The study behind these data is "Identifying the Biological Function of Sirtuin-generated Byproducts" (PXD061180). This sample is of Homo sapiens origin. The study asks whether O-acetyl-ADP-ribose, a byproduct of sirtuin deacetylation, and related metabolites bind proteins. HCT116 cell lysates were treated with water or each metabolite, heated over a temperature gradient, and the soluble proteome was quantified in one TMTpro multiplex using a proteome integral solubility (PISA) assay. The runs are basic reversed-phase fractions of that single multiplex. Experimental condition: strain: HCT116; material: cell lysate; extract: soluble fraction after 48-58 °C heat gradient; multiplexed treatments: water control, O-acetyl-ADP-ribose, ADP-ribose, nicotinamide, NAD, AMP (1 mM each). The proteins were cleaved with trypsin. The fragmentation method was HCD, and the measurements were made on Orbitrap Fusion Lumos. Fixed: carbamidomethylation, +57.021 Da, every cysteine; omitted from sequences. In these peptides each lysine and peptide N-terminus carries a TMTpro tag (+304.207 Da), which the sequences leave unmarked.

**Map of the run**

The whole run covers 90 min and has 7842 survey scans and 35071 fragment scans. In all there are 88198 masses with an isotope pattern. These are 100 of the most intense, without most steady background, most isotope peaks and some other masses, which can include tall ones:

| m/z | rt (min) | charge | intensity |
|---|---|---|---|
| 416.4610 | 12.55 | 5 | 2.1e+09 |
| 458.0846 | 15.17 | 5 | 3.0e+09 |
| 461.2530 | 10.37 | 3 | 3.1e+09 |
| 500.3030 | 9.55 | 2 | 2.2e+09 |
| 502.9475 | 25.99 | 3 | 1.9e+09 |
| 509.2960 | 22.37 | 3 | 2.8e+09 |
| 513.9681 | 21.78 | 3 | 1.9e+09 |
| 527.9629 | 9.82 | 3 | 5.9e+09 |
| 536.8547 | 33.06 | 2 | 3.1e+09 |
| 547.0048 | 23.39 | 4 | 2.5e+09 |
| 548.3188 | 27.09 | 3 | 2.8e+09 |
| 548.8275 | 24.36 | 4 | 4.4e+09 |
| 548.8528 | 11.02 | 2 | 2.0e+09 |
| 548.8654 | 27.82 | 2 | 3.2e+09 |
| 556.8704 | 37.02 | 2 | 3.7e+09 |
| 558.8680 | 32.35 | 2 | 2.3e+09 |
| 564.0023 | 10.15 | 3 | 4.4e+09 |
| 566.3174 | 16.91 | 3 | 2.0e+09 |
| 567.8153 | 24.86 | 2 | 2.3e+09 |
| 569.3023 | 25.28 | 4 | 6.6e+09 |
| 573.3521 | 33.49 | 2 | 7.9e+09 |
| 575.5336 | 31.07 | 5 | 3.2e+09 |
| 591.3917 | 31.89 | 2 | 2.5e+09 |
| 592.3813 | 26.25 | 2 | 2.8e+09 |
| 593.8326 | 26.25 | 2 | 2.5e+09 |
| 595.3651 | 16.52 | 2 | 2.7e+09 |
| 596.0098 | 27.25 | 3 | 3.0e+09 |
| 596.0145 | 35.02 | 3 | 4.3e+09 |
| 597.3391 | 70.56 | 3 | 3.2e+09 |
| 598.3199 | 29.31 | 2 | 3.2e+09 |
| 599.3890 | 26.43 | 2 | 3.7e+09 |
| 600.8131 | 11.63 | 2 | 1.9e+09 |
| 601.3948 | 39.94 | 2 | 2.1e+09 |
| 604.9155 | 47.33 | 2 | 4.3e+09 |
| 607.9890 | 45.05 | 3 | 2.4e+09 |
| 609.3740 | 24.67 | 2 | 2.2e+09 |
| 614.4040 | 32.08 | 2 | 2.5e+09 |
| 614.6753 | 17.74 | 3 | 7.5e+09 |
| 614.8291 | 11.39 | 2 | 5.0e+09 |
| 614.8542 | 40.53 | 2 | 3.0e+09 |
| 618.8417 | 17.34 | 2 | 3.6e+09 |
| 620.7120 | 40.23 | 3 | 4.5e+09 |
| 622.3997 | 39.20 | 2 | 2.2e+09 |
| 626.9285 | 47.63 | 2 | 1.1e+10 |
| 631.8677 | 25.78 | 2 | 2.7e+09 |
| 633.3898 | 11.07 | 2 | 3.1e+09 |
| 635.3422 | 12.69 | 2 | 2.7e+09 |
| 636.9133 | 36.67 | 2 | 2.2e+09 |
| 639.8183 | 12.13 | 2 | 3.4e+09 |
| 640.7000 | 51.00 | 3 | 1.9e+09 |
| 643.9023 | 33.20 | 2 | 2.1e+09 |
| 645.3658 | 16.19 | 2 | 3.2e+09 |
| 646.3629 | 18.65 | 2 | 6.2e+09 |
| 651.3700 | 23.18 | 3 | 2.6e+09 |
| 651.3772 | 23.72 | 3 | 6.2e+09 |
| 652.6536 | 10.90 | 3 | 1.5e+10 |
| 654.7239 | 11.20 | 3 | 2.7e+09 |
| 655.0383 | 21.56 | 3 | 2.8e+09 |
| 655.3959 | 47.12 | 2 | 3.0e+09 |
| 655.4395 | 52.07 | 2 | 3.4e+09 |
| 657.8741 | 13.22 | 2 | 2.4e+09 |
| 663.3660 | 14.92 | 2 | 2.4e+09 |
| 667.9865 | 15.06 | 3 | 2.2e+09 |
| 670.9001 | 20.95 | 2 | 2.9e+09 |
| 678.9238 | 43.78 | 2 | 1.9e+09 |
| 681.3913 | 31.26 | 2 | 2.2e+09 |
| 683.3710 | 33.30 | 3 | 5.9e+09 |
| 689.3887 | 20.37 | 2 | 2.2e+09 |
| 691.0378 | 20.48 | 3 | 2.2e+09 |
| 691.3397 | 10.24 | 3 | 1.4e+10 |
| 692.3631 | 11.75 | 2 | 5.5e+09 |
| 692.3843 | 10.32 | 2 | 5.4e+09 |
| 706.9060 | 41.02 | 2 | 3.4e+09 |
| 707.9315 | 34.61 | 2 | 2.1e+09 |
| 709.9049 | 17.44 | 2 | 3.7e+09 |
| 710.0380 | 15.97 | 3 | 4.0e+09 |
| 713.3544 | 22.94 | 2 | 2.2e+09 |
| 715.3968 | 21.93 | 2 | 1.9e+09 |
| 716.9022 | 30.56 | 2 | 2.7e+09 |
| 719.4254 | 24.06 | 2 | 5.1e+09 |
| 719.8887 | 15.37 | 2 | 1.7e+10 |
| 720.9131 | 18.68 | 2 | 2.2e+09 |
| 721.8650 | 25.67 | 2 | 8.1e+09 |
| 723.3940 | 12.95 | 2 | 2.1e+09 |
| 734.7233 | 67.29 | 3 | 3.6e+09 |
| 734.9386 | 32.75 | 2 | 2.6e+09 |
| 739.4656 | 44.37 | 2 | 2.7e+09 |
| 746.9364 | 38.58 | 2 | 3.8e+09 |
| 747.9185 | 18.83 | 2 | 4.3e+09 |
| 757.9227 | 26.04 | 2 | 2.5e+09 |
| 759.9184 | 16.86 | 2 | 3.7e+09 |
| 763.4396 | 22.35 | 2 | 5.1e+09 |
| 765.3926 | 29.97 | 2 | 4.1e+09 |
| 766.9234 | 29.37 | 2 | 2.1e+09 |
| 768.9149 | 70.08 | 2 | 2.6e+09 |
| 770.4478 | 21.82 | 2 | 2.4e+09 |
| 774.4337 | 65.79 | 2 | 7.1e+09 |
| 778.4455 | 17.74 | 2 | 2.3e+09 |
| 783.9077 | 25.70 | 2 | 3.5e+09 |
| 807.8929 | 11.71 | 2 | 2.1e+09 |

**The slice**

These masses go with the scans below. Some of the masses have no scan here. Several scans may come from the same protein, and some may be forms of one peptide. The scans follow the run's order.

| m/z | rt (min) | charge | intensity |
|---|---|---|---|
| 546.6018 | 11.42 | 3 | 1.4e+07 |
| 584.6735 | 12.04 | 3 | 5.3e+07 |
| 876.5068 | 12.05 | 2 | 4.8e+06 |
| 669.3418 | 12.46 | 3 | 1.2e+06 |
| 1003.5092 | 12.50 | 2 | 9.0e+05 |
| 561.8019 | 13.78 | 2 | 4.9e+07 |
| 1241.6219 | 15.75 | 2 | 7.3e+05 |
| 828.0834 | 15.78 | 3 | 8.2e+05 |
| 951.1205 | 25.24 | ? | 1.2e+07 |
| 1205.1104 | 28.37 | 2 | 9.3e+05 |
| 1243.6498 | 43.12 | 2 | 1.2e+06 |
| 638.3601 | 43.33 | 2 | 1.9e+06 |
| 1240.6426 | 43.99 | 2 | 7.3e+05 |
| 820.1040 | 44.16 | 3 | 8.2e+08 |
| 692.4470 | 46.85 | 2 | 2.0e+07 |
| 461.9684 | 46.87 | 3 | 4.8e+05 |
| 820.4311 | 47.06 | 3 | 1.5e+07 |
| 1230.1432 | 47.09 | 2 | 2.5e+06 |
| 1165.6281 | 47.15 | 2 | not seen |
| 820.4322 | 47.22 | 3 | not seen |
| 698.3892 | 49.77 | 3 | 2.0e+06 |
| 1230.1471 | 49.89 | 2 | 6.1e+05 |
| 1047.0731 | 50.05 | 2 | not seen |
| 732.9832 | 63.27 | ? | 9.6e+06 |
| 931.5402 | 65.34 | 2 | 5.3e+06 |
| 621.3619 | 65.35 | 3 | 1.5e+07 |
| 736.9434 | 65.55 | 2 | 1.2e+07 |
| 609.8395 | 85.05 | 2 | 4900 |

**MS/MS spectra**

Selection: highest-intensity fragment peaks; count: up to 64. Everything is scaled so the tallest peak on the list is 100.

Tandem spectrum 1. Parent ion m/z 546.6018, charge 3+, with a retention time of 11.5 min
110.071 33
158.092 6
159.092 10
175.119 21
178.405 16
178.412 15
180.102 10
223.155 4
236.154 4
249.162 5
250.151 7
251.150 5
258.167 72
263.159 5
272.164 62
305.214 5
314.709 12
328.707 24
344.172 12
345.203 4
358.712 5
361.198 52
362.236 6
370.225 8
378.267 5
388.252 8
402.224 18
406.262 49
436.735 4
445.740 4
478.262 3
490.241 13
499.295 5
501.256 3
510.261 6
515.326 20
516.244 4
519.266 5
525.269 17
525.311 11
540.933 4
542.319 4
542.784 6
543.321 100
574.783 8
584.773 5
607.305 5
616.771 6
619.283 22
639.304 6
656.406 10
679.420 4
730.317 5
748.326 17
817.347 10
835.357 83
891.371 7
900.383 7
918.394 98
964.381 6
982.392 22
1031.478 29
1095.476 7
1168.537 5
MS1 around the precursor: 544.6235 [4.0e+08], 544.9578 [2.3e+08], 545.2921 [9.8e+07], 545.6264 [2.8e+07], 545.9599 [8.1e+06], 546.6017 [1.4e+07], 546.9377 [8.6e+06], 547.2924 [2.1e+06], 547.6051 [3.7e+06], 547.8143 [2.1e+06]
Suggested sequence: THLM(+15.99)SEEEWR (99%)
Source protein: Cyclin-dependent kinases regulatory subunit 2 (CKS2, P33552)
Labelled peaks:
  175.119 y1 +R
  361.198 y2 +W
  490.241 y3 +E
  619.283 y4 +E
  748.326 y5 +E
  835.357 y6 +S
  982.392 y7 +M(+15.99)
  1095.476 y8 +L
  616.771 y9 2+ +H
  406.262 b1 +T
  543.321 b2 +H
  272.164 b2 2+
  656.406 b3 +L
  328.707 b3 2+
  402.224 b4 2+ +M(+15.99)
  445.740 b5 2+ +S
  510.261 b6 2+ +E
  574.783 b7 2+ +E
  639.304 b8 2+ +E
  158.092 y1-NH3
  344.172 y2-NH3
  730.317 y5-H2O
  817.347 y6-H2O
  918.394 y7-CH4SO
  964.381 y7-H2O
  1031.478 y8-CH4SO
  1168.537 y9-CH4SO
  584.773 y9-CH4SO 2+
  525.311 b2-H2O
  263.159 b2-H2O 2+
  436.735 b5-H2O 2+
  501.256 b6-H2O 2+
  378.267 a1
  515.326 a2
  525.269 prec-CH4SO 3+
  223.155 int HL-CO
  251.150 int HL
  110.071 H immonium
  159.092 W immonium
  305.214 intact tag

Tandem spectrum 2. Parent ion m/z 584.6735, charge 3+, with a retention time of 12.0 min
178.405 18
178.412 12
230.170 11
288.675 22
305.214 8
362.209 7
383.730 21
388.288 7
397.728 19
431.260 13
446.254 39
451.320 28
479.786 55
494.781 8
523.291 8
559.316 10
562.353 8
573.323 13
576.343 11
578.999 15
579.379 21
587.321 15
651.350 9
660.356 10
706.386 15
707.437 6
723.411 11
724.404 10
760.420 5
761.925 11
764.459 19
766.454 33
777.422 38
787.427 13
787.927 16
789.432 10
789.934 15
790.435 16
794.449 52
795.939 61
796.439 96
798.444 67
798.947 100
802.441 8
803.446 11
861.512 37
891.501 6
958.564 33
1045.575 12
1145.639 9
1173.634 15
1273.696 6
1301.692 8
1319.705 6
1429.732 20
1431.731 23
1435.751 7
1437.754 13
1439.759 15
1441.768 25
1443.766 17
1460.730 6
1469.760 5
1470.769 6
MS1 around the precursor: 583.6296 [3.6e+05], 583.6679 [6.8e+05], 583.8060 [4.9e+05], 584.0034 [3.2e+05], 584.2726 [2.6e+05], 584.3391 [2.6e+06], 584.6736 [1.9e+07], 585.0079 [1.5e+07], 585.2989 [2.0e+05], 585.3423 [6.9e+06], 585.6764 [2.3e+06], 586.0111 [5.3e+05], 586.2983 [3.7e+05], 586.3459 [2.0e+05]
Suggested sequence: RDFAPPGQQK (99%)
Source protein: Voltage-gated monoatomic cation channel TMEM109 (TMEM109, Q9BVC6)
Labelled peaks:
  451.320 y1 +K
  579.379 y2 +Q
  707.437 y3 +Q
  764.459 y4 +G
  861.512 y5 +P
  431.260 y5 2+
  958.564 y6 +P
  479.786 y6 2+
  576.343 b2 +RD
  288.675 b2 2+
  723.411 b3 +F
  362.209 b3 2+
  794.449 b4 +A
  397.728 b4 2+
  891.501 b5 +P
  446.254 b5 2+
  494.781 b6 2+ +P
  1045.575 b7 +G
  523.291 b7 2+
  1173.634 b8 +Q
  587.321 b8 2+
  1301.692 b9 +Q
  651.350 b9 2+
  562.353 y2-NH3
  1273.696 y9-H2O
  559.316 b2-NH3
  706.386 b3-NH3
  777.422 b4-NH3
  766.454 a4
  1145.639 a8
  578.999 prec-NH3 3+
  305.214 intact tag

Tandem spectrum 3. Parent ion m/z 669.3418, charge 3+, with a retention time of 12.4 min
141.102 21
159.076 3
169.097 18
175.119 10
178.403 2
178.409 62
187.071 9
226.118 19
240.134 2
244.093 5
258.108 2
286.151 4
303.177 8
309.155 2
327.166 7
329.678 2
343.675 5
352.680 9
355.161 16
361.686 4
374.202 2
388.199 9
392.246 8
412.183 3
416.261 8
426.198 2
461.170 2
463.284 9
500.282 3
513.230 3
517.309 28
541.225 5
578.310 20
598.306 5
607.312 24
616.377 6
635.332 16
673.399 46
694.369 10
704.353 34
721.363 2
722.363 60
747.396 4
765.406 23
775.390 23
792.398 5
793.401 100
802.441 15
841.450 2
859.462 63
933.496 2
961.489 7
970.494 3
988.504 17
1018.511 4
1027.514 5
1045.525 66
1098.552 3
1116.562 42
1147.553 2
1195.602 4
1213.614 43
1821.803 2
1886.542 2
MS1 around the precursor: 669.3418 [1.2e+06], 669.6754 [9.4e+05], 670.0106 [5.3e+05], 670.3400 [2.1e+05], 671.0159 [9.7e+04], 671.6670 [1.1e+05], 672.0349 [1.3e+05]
Suggested sequence: SADGSAPAGEGEGVTLQR (99%)
Source protein: Large neutral amino acids transporter small subunit 1 (SLC7A5, Q01650)
Labelled peaks:
  175.119 y1 +R
  303.177 y2 +Q
  416.261 y3 +L
  517.309 y4 +T
  616.377 y5 +V
  673.399 y6 +G
  802.441 y7 +E
  859.462 y8 +G
  988.504 y9 +E
  1045.525 y10 +G
  1116.562 y11 +A
  1213.614 y12 +P
  607.312 y12 2+
  392.246 b1 +S
  463.284 b2 +A
  578.310 b3 +D
  635.332 b4 +G
  722.363 b5 +S
  793.401 b6 +A
  961.489 b8 +PA
  1018.511 b9 +G
  1147.553 b10 +E
  286.151 y2-NH3
  500.282 y4-NH3
  841.450 y8-H2O
  970.494 y9-H2O
  1027.514 y10-H2O
  1098.552 y11-H2O
  1195.602 y12-H2O
  598.306 y12-H2O 2+
  704.353 b5-H2O
  775.390 b6-H2O
  694.369 a5
  765.406 a6
  933.496 a8
  141.102 int AP-CO
  159.076 int SA
  169.097 int AP
  187.071 int AD
  226.118 int PAG
  240.134 int APA
  244.093 int ADG
  258.108 int AGE
  327.166 int SAPA
  355.161 int PAGE
  412.183 int PAGEG
  541.225 int PAGEGE

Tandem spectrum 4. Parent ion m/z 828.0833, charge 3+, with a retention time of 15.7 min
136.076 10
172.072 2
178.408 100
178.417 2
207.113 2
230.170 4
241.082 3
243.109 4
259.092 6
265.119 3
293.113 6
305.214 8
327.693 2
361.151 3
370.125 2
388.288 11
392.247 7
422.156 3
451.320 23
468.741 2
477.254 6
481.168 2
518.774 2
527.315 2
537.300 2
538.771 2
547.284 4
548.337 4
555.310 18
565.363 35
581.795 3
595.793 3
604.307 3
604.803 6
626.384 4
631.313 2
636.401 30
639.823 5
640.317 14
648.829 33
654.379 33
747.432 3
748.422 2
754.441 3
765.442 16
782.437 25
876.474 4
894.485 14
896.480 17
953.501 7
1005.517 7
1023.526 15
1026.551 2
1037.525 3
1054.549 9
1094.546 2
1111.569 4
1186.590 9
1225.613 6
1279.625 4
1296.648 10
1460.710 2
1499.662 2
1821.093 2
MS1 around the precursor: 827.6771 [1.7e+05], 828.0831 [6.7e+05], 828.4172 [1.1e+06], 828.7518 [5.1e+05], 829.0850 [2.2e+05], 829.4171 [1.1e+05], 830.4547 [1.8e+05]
Suggested sequence: SYVQNGTGNAYEEEANK (99%)
Source protein: CCR4-NOT transcription complex subunit 7 (CNOT7, Q9UIV1)
Labelled peaks:
  451.320 y1 +K
  565.363 y2 +N
  636.401 y3 +A
  765.442 y4 +E
  894.485 y5 +E
  1023.526 y6 +E
  1186.590 y7 +Y
  392.247 b1 +S
  555.310 b2 +Y
  654.379 b3 +V
  782.437 b4 +Q
  896.480 b5 +N
  953.501 b6 +G
  1054.549 b7 +T
  1111.569 b8 +G
  1225.613 b9 +N
  1296.648 b10 +A
  548.337 y2-NH3
  747.432 y4-H2O
  748.422 y4-NH3
  876.474 y5-H2O
  1005.517 y6-H2O
  537.300 b2-H2O
  1037.525 b7-NH3
  1094.546 b8-NH3
  1279.625 b10-NH3
  527.315 a2
  626.384 a3
  754.441 a4
  1026.551 a7
  172.072 int NG
  241.082 int EE-H2O
  243.109 int QN
  259.092 int EE
  265.119 int YE-CO
  293.113 int YE
  422.156 int YEE
  136.076 Y immonium
  305.214 intact tag

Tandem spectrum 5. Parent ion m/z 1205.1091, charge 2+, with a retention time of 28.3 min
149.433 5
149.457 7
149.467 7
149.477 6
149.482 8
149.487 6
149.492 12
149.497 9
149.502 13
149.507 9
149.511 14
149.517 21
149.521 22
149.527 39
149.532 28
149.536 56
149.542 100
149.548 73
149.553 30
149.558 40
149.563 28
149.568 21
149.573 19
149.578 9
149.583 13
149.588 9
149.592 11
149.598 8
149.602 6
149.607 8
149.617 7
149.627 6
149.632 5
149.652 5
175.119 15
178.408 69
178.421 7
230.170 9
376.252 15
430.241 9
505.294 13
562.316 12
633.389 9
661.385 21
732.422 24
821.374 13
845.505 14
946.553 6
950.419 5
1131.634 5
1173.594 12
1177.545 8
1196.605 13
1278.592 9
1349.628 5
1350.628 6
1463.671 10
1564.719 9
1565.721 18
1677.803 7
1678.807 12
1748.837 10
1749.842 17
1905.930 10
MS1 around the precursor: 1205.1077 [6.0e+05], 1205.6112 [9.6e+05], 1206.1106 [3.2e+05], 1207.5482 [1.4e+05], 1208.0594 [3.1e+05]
Suggested sequence: AEGVALTNATGAVESTSQAGDR (99%)
Source protein: Protein kinase C and casein kinase substrate in neurons protein 1 (PACSIN1, Q9BY11)
Labelled peaks:
  175.119 y1 +R
  821.374 y8
  950.419 y9 +E
  1177.545 y12 +GAV
  1278.592 y13 +T
  1349.628 y14 +A
  1463.671 y15 +N
  1564.719 y16 +T
  1677.803 y17 +L
  1748.837 y18 +A
  376.252 b1 +A
  505.294 b2 +E
  562.316 b3 +G
  661.385 b4 +V
  732.422 b5 +A
  845.505 b6 +L
  946.553 b7 +T
  1131.634 b9 +NA
  633.389 a4
  1196.605 prec-NH3 2+
  1350.628 y14 iso1
  1678.807 y17 iso1
  1749.842 y18 iso1

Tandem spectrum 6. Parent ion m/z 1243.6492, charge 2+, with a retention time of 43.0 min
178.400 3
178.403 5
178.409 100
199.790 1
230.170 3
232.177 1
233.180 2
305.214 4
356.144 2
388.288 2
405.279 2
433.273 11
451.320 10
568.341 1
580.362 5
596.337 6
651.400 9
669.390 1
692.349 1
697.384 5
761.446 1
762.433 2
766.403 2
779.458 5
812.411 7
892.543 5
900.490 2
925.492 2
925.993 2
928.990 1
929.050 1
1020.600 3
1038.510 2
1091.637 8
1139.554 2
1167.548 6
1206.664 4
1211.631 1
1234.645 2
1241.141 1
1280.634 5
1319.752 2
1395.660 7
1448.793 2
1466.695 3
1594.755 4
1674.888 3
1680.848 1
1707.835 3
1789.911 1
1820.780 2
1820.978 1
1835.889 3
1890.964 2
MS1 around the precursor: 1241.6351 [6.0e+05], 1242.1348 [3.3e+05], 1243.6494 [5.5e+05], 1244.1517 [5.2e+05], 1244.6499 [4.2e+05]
Suggested sequence: QYTS(+27.99)PEEIDAQLQAEK (90%)
Source protein: 28 kDa heat- and acid-stable phosphoprotein (PDAP1, Q13442)
Labelled peaks:
  451.320 y1 +K
  580.362 y2 +E
  651.400 y3 +A
  779.458 y4 +Q
  892.543 y5 +L
  1020.600 y6 +Q
  1091.637 y7 +A
  1206.664 y8 +D
  1319.752 y9 +I
  1448.793 y10 +E
  1674.888 y12 +PE
  1789.911 y13 +S(+27.99)
  1890.964 y14 +T
  433.273 b1 +Q
  596.337 b2 +Y
  697.384 b3 +T
  812.411 b4 +S(+27.99)
  1038.510 b6 +PE
  1167.548 b7 +E
  1280.634 b8 +I
  1395.660 b9 +D
  1466.695 b10 +A
  1594.755 b11 +Q
  1707.835 b12 +L
  1835.889 b13 +Q
  761.446 y4-H2O
  762.433 y4-NH3
  405.279 a1
  568.341 a2
  669.390 a3
  1139.554 a7
  1234.645 prec-H2O 2+
  356.144 int PEE
  305.214 intact tag

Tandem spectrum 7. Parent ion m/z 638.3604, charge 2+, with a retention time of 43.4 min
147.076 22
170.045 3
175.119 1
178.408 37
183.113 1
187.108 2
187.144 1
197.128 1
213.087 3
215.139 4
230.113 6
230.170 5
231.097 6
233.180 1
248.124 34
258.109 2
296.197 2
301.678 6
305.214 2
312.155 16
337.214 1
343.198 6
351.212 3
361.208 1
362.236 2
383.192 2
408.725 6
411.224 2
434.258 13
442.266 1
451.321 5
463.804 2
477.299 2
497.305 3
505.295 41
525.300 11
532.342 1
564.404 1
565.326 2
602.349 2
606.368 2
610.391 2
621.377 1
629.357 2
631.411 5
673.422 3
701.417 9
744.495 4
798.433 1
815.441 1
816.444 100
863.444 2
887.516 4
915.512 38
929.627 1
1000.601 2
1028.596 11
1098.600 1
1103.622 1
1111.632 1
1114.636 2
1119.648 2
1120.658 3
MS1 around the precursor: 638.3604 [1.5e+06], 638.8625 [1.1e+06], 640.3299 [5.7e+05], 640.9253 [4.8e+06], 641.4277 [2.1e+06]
Suggested sequence: EAPVDVLTQ (99%)
Source protein: Voltage-gated monoatomic cation channel TMEM109 (TMEM109, Q9BVC6)
Labelled peaks:
  147.076 y1 +Q
  248.124 y2 +T
  361.208 y3 +L
  434.258 b1 +E
  505.295 b2 +A
  602.349 b3 +P
  701.417 b4 +V
  816.444 b5 +D
  915.512 b6 +V
  1028.596 b7 +L
  230.113 y2-H2O
  231.097 y2-NH3
  343.198 y3-H2O
  442.266 y4-H2O
  798.433 b5-H2O
  1111.632 b8-H2O
  477.299 a2
  673.422 a4
  887.516 a6
  1000.601 a7
  629.357 prec-H2O 2+
  187.144 int LT-CO
  197.128 int PV
  215.139 int LT
  312.155 int PVD
  383.192 int APVD
  411.224 int PVDV
  305.214 intact tag

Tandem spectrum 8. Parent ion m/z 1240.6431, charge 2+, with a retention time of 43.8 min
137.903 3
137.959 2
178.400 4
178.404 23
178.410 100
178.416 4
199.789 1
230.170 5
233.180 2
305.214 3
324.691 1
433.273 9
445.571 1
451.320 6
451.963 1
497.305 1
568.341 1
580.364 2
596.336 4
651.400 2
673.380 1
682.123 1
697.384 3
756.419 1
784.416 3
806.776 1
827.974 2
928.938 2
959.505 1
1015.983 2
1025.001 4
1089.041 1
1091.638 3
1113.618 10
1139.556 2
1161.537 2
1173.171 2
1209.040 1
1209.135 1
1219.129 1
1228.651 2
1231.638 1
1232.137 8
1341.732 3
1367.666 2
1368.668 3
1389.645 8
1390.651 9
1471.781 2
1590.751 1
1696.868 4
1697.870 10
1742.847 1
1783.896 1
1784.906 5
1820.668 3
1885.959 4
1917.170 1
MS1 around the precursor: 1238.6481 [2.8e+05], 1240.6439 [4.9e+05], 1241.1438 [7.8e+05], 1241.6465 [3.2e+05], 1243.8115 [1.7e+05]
Against scan 6, this peptide measures about 6.01 Da lighter. Shared peaks include scan 6's b1, b2, b3, y1, y2, y3 and y7. Shifted by that mass: that scan's b9 to 1389.645, y13 to 1783.896.
Suggested sequence: QYTSPEEIDAQLQAEK, carrying a sodium ion in place of a proton (+21.982 Da) at an undetermined site (90%)
Source protein: 28 kDa heat- and acid-stable phosphoprotein (PDAP1, Q13442)
Labelled peaks:
  451.320 y1 +K
  580.364 y2 +E
  651.400 y3 +A
  1091.638 y7
  1228.651 y8 +D(+21.98)
  1341.732 y9 +I
  1696.868 y12 +PEE
  1783.896 y13 +S
  433.273 b1 +Q
  596.336 b2 +Y
  697.384 b3 +T
  784.416 b4 +S
  1139.556 b7 +PEE
  1389.645 b9 +ID(+21.98)
  568.341 a2
  756.419 a4
  1231.638 prec-H2O 2+
  1232.137 prec-NH3 2+
  305.214 intact tag
  1390.651 b9 iso1

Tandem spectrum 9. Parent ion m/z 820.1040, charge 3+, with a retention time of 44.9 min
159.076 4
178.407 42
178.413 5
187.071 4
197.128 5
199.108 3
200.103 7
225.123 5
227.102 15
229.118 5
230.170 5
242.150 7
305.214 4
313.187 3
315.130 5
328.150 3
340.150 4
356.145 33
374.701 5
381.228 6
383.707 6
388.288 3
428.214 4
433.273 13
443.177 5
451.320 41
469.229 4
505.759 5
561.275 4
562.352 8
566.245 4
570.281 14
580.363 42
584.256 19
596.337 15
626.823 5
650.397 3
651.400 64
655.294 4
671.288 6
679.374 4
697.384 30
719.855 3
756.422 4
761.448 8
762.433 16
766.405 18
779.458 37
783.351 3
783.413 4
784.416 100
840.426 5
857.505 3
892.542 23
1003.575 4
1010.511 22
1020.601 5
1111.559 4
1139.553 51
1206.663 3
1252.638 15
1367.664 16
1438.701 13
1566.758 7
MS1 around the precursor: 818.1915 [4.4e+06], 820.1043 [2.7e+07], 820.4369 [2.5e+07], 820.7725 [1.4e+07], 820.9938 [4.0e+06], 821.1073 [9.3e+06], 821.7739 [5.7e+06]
Compared with scan 8, the neutral mass is about 21.98 Da lighter. Shared peaks include that scan's b1, b2, b3, b4, b7, y1, y2 and y3. Moved by the same mass: that scan's b9 to 1367.664, y8 to 1206.663.
Suggested sequence: QYTSPEEIDAQLQAEK (99%)
Source protein: 28 kDa heat- and acid-stable phosphoprotein (PDAP1, Q13442)
Labelled peaks:
  451.320 y1 +K
  580.363 y2 +E
  651.400 y3 +A
  779.458 y4 +Q
  892.542 y5 +L
  1020.601 y6 +Q
  1206.663 y8 +DA
  433.273 b1 +Q
  596.337 b2 +Y
  697.384 b3 +T
  784.416 b4 +S
  1010.511 b6 +PE
  1139.553 b7 +E
  1252.638 b8 +I
  1367.664 b9 +D
  1438.701 b10 +A
  1566.758 b11 +Q
  562.352 y2-H2O
  761.448 y4-H2O
  762.433 y4-NH3
  381.228 y4-H2O 2+
  1003.575 y6-NH3
  679.374 b3-H2O
  766.405 b4-H2O
  756.422 a4
  1111.559 a7
  159.076 int DA-CO
  187.071 int DA
  199.108 int PE-CO
  200.103 int AQ
  227.102 int PE
  229.118 int ID
  242.150 int QL
  313.187 int AQL
  315.130 int DAQ
  356.145 int PEE
  428.214 int IDAQ
  443.177 int SPEE
  469.229 int PEEI
  584.256 int PEEID
  655.294 int PEEIDA
  305.214 intact tag

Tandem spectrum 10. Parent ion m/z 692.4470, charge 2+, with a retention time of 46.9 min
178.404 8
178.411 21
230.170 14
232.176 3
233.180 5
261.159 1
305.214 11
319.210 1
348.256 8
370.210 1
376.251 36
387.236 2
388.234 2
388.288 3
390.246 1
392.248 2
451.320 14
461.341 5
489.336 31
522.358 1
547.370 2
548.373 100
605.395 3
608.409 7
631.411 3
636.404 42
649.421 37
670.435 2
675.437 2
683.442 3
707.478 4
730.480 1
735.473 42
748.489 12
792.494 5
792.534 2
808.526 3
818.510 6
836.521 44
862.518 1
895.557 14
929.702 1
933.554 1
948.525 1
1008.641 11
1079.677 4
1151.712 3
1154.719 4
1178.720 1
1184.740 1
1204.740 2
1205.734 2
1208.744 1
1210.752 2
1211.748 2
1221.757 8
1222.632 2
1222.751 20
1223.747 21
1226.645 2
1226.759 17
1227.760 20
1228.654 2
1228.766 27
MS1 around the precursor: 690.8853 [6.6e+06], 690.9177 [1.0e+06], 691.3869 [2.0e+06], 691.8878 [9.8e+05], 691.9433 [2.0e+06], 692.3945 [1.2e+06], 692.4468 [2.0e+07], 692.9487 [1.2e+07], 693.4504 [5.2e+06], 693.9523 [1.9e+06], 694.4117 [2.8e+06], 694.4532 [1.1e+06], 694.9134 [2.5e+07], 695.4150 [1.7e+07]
Suggested sequence: ALFVTPK (99%)
Source protein: 2',3'-cyclic-nucleotide 3'-phosphodiesterase (CNP, P09543)
Labelled peaks:
  451.320 y1 +K
  548.373 y2 +P
  649.421 y3 +T
  748.489 y4 +V
  895.557 y5 +F
  1008.641 y6 +L
  376.251 b1 +A
  489.336 b2 +L
  636.404 b3 +F
  735.473 b4 +V
  836.521 b5 +T
  631.411 y3-H2O
  730.480 y4-H2O
  818.510 b5-H2O
  348.256 a1
  461.341 a2
  608.409 a3
  707.478 a4
  808.526 a5
  683.442 prec-H2O 2+
  261.159 int LF
  305.214 intact tag

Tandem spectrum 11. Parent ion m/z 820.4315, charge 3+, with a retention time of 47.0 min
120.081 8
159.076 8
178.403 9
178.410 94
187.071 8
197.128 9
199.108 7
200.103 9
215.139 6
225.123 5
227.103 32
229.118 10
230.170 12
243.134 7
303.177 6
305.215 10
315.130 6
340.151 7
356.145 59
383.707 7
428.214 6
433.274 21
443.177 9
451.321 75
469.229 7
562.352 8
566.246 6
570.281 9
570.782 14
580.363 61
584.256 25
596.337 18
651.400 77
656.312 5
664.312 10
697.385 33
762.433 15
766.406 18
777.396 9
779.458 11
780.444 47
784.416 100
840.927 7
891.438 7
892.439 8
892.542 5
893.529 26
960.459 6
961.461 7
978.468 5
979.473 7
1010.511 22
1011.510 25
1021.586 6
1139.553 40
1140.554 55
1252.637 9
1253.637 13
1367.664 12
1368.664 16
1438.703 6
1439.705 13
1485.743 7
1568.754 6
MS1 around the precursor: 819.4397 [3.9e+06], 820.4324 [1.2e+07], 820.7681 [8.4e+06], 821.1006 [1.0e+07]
Relative to scan 9, the neutral mass is about 0.98 Da heavier. Shared peaks include that scan's b6, b7, b8, b9, b10, y1, y2 and y3. Shifted by that mass: scan 9's y4 to 780.444, y5 to 893.529, y6 to 1021.586.
Suggested sequence: QYTSPEEIDAQLQ(+0.98)AEK (70%) or QYTSPEEIDAQ(+0.98)LQAEK (30%)
Source protein: 28 kDa heat- and acid-stable phosphoprotein (PDAP1, Q13442)
Labelled peaks under the best match:
  451.321 y1 +K
  580.363 y2 +E
  651.400 y3 +A
  780.444 y4 +Q(+0.98)
  893.529 y5 +L
  1021.586 y6 +Q
  433.274 b1 +Q
  596.337 b2 +Y
  697.385 b3 +T
  784.416 b4 +S
  1010.511 b6 +PE
  1139.553 b7 +E
  1252.637 b8 +I
  1367.664 b9 +D
  1438.703 b10 +A
  562.352 y2-H2O
  762.433 y4-H2O
  766.406 b4-H2O
  159.076 int DA-CO
  187.071 int DA
  199.108 int PE-CO
  200.103 int AQ
  215.139 int EI-CO
  225.123 int EI-H2O
  227.103 int PE
  229.118 int ID
  243.134 int EI
  315.130 int DAQ
  356.145 int PEE
  428.214 int IDAQ
  443.177 int SPEE
  469.229 int PEEI
  584.256 int PEEID
  305.215 intact tag
  1011.510 b6 iso1
  1140.554 b7 iso1
  1253.637 b8 iso1
  1368.664 b9 iso1

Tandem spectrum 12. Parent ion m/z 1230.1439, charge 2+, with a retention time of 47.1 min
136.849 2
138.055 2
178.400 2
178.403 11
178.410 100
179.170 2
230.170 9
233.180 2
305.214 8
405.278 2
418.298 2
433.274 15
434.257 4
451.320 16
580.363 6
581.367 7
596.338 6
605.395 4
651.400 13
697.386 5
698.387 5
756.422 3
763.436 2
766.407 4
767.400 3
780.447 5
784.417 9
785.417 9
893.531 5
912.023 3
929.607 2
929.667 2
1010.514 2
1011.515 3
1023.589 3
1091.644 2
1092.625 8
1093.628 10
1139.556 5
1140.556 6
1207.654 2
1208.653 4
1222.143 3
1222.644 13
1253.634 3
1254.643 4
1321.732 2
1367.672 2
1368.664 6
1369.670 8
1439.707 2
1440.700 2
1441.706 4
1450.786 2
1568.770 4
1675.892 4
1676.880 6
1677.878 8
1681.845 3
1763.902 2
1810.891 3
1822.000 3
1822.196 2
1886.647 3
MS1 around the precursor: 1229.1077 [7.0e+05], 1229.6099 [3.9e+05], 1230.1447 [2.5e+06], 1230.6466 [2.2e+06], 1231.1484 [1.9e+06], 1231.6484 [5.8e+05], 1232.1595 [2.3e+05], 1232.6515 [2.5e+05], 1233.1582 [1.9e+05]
Against scan 9, the neutral mass is about 0.98 Da heavier. Recurring here: that scan's b3, b4, b6, b7, b9, y1, y2 and y3. Shifted by that mass: scan 9's y4 to 780.447, y5 to 893.531, y8 to 1207.654.
Suggested sequence: QYTSPEEIDAQLQ(+0.98)AEK (99%)
Source protein: 28 kDa heat- and acid-stable phosphoprotein (PDAP1, Q13442)
Labelled peaks:
  451.320 y1 +K
  580.363 y2 +E
  651.400 y3 +A
  780.447 y4 +Q(+0.98)
  893.531 y5 +L
  1092.625 y7 +AQ
  1207.654 y8 +D
  433.274 b1 +Q
  596.338 b2 +Y
  697.386 b3 +T
  784.417 b4 +S
  1010.514 b6 +PE
  1139.556 b7 +E
  1367.672 b9 +ID
  766.407 b4-H2O
  405.278 a1
  756.422 a4
  305.214 intact tag
  1093.628 y7 iso1
  1140.556 b7 iso1

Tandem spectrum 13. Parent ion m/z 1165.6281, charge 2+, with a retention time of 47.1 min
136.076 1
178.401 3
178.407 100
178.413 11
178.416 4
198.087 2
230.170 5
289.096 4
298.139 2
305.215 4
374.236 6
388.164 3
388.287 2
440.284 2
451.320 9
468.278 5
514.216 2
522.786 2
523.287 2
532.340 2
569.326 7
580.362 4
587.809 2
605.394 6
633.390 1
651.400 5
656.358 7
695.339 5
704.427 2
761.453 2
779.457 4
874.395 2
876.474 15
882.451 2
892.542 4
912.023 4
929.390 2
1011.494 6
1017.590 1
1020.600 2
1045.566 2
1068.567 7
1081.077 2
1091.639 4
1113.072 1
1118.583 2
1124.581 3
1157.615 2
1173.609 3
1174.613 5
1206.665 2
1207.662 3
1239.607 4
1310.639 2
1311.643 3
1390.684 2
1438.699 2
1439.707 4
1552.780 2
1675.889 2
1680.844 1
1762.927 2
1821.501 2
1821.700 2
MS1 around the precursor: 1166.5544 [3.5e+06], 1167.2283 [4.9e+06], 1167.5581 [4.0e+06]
Relative to scan 9, this peptide measures about 128.05 Da lighter. Recurring here: scan 9's y1, y2, y3, y4, y5, y6 and y8. Shifted by that mass: that scan's b2 to 468.278 (b1 here), b3 to 569.326 (b2 here), b4 to 656.358 (b3 here), b6 to 882.451 (b5 here), b7 to 1011.494 (b6 here).
Suggested sequence: YTSPEEIDAQLQAEK (99%)
Source protein: 28 kDa heat- and acid-stable phosphoprotein (PDAP1, Q13442)
Labelled peaks:
  451.320 y1 +K
  580.362 y2 +E
  651.400 y3 +A
  779.457 y4 +Q
  892.542 y5 +L
  1020.600 y6 +Q
  1091.639 y7 +A
  1206.665 y8 +D
  468.278 b1 +Y
  569.326 b2 +T
  656.358 b3 +S
  882.451 b5 +PE
  1011.494 b6 +E
  1124.581 b7 +I
  1239.607 b8 +D
  1310.639 b9 +A
  1438.699 b10 +Q
  633.390 y3-H2O
  761.453 y4-H2O
  440.284 a1
  136.076 Y immonium
  305.215 intact tag
  1207.662 y8 iso1
  1311.643 b9 iso1

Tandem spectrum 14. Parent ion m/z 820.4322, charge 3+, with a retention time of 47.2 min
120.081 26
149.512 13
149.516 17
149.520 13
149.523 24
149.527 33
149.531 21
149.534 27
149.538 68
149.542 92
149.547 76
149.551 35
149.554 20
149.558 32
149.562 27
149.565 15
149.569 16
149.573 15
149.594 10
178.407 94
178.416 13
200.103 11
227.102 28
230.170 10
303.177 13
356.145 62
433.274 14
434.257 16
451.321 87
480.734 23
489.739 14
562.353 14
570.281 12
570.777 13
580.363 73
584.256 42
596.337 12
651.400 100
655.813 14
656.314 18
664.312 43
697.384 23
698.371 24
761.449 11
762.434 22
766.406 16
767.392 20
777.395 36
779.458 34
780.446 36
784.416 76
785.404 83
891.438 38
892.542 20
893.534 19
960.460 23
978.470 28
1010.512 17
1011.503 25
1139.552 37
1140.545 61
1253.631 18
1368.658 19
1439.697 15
Suggested sequence: unknown

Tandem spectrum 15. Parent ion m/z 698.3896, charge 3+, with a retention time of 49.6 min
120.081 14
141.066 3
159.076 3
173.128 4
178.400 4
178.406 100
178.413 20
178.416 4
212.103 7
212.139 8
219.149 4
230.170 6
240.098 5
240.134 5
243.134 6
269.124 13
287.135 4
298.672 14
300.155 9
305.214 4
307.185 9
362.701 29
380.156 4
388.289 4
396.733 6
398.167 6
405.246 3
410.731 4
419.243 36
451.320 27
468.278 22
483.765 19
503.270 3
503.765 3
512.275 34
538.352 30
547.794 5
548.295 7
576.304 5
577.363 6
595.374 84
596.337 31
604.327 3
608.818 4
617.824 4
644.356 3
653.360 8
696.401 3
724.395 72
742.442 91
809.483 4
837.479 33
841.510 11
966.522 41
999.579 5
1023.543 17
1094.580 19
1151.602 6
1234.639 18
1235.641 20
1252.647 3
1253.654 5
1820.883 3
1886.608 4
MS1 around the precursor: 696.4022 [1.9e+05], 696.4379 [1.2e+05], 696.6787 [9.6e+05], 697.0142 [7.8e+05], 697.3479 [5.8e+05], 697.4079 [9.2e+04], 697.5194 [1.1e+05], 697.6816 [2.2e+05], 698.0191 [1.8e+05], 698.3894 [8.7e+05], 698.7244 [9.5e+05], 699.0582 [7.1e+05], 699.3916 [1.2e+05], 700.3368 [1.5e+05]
Suggested sequence: YQQLEGAGTVFGSK (99%)
Source protein: Myb/SANT-like DNA-binding domain-containing protein 2 (MSANTD2, Q6P1R3)
Labelled peaks:
  451.320 y1 +K
  538.352 y2 +S
  595.374 y3 +G
  742.442 y4 +F
  841.510 y5 +V
  999.579 y7 +GT
  468.278 b1 +Y
  596.337 b2 +Q
  724.395 b3 +Q
  837.479 b4 +L
  966.522 b5 +E
  1023.543 b6 +G
  1094.580 b7 +A
  1151.602 b8 +G
  1252.647 b9 +T
  577.363 y3-H2O
  1234.639 b9-H2O
  696.401 a3
  809.483 a4
  141.066 int GT-H2O
  159.076 int GT
  243.134 int LE
  287.135 int GAGT
  300.155 int LEG
  120.081 F immonium
  305.214 intact tag
  1235.641 b9-H2O iso1
  1253.654 b9 iso1

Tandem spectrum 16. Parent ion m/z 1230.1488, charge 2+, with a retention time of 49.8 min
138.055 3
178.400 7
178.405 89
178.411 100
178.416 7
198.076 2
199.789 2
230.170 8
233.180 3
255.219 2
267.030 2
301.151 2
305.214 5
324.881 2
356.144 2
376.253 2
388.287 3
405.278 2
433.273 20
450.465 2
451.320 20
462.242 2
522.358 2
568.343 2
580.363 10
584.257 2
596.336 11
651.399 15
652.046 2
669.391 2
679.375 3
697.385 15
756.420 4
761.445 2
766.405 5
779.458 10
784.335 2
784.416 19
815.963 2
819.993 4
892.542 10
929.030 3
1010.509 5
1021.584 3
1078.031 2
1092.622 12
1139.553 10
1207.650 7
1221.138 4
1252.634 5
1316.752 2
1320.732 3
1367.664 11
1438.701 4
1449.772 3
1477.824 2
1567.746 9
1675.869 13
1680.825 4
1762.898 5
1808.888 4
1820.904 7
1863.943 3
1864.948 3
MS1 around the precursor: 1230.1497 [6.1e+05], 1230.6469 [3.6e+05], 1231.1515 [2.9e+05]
The same precursor as scan 12, but 3 min later. A modification may sit on another residue here, which would move the fragments between the two sites. Recurring here: scan 12's b6, b7, b9, y1, y2, y3, y7 and y8.
Suggested sequence: QYTSPEEIDAQ(+0.98)LQAEK (99%)
Source protein: 28 kDa heat- and acid-stable phosphoprotein (PDAP1, Q13442)
Labelled peaks:
  451.320 y1 +K
  580.363 y2 +E
  651.399 y3 +A
  779.458 y4 +Q
  892.542 y5 +L
  1021.584 y6 +Q(+0.98)
  1092.622 y7 +A
  1207.650 y8 +D
  1320.732 y9 +I
  1449.772 y10 +E
  1675.869 y12 +PE
  1762.898 y13 +S
  1863.943 y14 +T
  433.273 b1 +Q
  596.336 b2 +Y
  697.385 b3 +T
  784.416 b4 +S
  1010.509 b6 +PE
  1139.553 b7 +E
  1252.634 b8 +I
  1367.664 b9 +D
  1438.701 b10 +A
  1567.746 b11 +Q(+0.98)
  1680.825 b12 +L
  1808.888 b13 +Q
  761.445 y4-H2O
  679.375 b3-H2O
  766.405 b4-H2O
  405.278 a1
  568.343 a2
  669.391 a3
  756.420 a4
  1221.138 prec-H2O 2+
  356.144 int PEE
  584.257 int PEEID
  305.214 intact tag
  1864.948 y14 iso1

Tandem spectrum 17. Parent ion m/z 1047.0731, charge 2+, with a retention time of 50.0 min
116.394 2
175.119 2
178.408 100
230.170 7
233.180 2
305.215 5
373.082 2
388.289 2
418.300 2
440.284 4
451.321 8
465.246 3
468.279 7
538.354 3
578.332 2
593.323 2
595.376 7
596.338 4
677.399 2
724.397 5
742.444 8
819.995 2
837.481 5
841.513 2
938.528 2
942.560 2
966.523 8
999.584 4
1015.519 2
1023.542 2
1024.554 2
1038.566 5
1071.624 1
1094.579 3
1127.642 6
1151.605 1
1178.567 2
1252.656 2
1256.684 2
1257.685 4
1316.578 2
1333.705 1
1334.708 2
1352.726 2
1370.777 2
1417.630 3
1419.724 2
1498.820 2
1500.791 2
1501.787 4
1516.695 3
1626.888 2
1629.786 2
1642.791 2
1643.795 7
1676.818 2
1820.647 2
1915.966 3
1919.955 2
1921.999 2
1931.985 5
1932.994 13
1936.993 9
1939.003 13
Same neutral mass as scan 15, at another charge and at about the same time. The peaks in common include scan 15's b8, b9, y1, y2, y3, y4, y5 and y7.
Suggested sequence: YQQLEGAGTVFGSK (90%)
Source protein: Myb/SANT-like DNA-binding domain-containing protein 2 (MSANTD2, Q6P1R3)
Labelled peaks:
  451.321 y1 +K
  538.354 y2 +S
  595.376 y3 +G
  742.444 y4 +F
  841.513 y5 +V
  942.560 y6 +T
  999.584 y7 +G
  1127.642 y9 +GA
  1256.684 y10 +E
  468.279 b1 +Y
  596.338 b2 +Q
  724.397 b3 +Q
  837.481 b4 +L
  966.523 b5 +E
  1023.542 b6 +G
  1094.579 b7 +A
  1151.605 b8 +G
  1252.656 b9 +T
  578.332 b2-H2O
  1333.705 b10-H2O
  440.284 a1
  938.528 a5
  1038.566 prec-NH3 2+
  305.215 intact tag
  1334.708 b10-H2O iso1

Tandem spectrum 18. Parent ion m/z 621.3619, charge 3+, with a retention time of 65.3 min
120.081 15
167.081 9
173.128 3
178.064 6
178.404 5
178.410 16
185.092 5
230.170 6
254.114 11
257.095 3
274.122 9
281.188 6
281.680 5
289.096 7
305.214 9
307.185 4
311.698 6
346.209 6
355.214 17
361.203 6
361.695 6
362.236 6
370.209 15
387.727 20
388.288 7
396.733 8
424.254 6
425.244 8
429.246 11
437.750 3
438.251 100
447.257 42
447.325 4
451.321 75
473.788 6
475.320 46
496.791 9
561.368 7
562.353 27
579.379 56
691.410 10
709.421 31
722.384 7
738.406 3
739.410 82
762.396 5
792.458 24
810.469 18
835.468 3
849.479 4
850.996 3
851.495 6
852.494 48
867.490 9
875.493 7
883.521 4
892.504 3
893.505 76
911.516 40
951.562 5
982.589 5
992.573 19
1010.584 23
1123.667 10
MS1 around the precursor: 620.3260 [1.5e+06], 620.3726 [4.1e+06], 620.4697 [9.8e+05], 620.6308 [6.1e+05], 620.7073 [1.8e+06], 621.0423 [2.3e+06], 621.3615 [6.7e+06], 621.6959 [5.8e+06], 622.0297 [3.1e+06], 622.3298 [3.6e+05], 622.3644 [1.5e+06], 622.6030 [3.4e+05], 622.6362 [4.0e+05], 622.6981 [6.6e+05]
Suggested sequence: GIFSTTVLCQK (99%)
Source protein: Large neutral amino acids transporter small subunit 1 (SLC7A5, Q01650)
Labelled peaks:
  451.321 y1 +K
  579.379 y2 +Q
  739.410 y3 +C
  370.209 y3 2+
  852.494 y4 +L
  951.562 y5 +V
  362.236 b1 +G
  475.320 b2 +I
  709.421 b4 +FS
  810.469 b5 +T
  911.516 b6 +T
  1010.584 b7 +V
  1123.667 b8 +L
  561.368 y2-H2O
  562.353 y2-NH3
  281.680 y2-NH3 2+
  722.384 y3-NH3
  361.695 y3-NH3 2+
  835.468 y4-NH3
  691.410 b4-H2O
  792.458 b5-H2O
  893.505 b6-H2O
  992.573 b7-H2O
  447.325 a2
  883.521 a6
  982.589 a7
  274.122 int LC
  289.096 int CQ
  120.081 F immonium
  305.214 intact tag

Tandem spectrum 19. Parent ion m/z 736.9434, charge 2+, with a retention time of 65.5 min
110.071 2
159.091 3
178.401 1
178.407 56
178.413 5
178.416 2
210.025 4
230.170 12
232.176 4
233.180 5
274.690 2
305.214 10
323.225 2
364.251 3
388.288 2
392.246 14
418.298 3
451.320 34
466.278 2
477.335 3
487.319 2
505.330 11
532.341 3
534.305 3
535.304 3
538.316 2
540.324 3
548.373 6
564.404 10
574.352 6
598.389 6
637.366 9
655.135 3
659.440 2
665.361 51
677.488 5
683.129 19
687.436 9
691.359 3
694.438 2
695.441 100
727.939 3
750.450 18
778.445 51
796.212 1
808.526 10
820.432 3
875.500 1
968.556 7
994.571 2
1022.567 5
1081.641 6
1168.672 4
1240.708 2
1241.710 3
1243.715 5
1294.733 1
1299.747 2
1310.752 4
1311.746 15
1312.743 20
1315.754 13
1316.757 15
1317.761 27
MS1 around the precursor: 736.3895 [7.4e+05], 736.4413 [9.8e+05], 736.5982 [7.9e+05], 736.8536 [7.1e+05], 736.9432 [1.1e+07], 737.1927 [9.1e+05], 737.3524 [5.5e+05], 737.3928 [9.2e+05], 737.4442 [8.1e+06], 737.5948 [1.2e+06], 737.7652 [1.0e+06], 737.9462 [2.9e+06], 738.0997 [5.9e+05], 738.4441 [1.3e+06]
Suggested sequence: SLCIPFK (85%) or another sequence or form (15%)
Labelled peaks:
  451.320 y1 +K
  598.389 y2 +F
  695.441 y3 +P
  808.526 y4 +I
  968.556 y5 +C
  1081.641 y6 +L
  392.246 b1 +S
  505.330 b2 +L
  665.361 b3 +C
  778.445 b4 +I
  875.500 b5 +P
  1022.567 b6 +F
  487.319 b2-H2O
  364.251 a1
  477.335 a2
  637.366 a3
  750.450 a4
  994.571 a6
  727.939 prec-H2O 2+
  305.214 intact tag

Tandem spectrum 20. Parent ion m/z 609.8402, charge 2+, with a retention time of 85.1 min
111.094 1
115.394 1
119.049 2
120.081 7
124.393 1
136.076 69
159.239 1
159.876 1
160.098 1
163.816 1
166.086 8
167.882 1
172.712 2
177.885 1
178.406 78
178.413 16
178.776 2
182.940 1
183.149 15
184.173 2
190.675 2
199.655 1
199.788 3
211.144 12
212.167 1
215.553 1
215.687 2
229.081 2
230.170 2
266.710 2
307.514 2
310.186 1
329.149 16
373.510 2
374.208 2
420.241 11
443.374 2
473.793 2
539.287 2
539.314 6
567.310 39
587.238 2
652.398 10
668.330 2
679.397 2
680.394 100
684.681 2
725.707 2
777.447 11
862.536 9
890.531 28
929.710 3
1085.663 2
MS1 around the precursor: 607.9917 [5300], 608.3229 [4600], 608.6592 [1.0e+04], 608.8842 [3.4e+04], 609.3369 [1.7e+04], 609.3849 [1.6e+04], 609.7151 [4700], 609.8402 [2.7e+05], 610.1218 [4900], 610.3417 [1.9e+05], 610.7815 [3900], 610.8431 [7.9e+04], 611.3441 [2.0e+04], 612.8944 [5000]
Suggested sequence: DFLPLYF (98%)
Source protein: 2',3'-cyclic-nucleotide 3'-phosphodiesterase (CNP, P09543)
Labelled peaks:
  166.086 y1 +F
  329.149 y2 +Y
  539.287 y4 +PL
  420.241 b1 +D
  567.310 b2 +F
  680.394 b3 +L
  777.447 b4 +P
  890.531 b5 +L
  539.314 a2
  652.398 a3
  862.536 a5
  183.149 int LP-CO
  211.144 int LP
  374.208 int PLY
  120.081 F immonium
  136.076 Y immonium

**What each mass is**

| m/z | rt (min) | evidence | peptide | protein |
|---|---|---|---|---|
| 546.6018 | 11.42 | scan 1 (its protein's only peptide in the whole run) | THLM(+15.99)SEEEWR | CKS2 (rests on one peptide) |
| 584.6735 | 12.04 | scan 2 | RDFAPPGQQK | TMEM109 |
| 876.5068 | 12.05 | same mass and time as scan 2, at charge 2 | RDFAPPGQQK | TMEM109 |
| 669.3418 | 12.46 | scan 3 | SADGSAPAGEGEGVTLQR | SLC7A5 |
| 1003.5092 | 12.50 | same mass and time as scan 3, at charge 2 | SADGSAPAGEGEGVTLQR | SLC7A5 |
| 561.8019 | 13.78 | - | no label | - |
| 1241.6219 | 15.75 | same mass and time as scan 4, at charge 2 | SYVQNGTGNAYEEEANK | CNOT7 |
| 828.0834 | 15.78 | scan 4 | SYVQNGTGNAYEEEANK | CNOT7 |
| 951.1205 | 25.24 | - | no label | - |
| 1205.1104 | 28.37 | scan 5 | AEGVALTNATGAVESTSQAGDR | PACSIN1 |
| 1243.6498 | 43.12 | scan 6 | QYTS(+27.99)PEEIDAQLQAEK | PDAP1 |
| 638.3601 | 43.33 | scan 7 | EAPVDVLTQ | TMEM109 |
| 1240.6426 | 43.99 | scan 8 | QYTSPEEIDAQLQAEK with a sodium ion in place of a proton (+21.982 Da); the site is not settled | PDAP1 |
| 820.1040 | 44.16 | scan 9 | QYTSPEEIDAQLQAEK | PDAP1 |
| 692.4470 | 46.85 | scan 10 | ALFVTPK | CNP |
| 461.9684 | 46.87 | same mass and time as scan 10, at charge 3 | ALFVTPK | CNP |
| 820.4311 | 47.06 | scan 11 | QYTSPEEIDAQLQ(+0.98)AEK (site uncertain) | PDAP1 |
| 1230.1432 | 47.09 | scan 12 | QYTSPEEIDAQLQ(+0.98)AEK | PDAP1 |
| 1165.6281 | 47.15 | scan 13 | YTSPEEIDAQLQAEK | PDAP1 |
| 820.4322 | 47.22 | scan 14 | no label | - |
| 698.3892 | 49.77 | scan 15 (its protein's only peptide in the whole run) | YQQLEGAGTVFGSK | MSANTD2 (rests on one peptide) |
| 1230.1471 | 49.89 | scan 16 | QYTSPEEIDAQ(+0.98)LQAEK | PDAP1 |
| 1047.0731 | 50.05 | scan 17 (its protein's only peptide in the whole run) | YQQLEGAGTVFGSK | MSANTD2 (rests on one peptide) |
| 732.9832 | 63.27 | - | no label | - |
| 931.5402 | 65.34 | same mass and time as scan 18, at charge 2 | GIFSTTVLCQK | SLC7A5 |
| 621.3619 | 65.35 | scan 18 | GIFSTTVLCQK | SLC7A5 |
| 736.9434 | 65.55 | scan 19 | SLCIPFK | - |
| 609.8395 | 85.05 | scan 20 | DFLPLYF | CNP |

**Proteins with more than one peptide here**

- Scans 2 and 7: 2 peptides of Voltage-gated monoatomic cation channel TMEM109 (TMEM109, Q9BVC6). These scans cover residues 37-46 and 48-56 of its 243 residues.
- Scans 3 and 18: 2 peptides of Large neutral amino acids transporter small subunit 1 (SLC7A5, Q01650). These scans cover residues 31-48 and 488-498 of its 507 residues.
- Scans 6, 8, 9, 11, 12, 13 and 16: 2 peptides of 28 kDa heat- and acid-stable phosphoprotein (PDAP1, Q13442). These scans cover residues 16-31 of its 181 residues.
- Scans 10 and 20: 2 peptides of 2',3'-cyclic-nucleotide 3'-phosphodiesterase (CNP, P09543). These scans cover residues 184-190 and 288-294 of its 421 residues.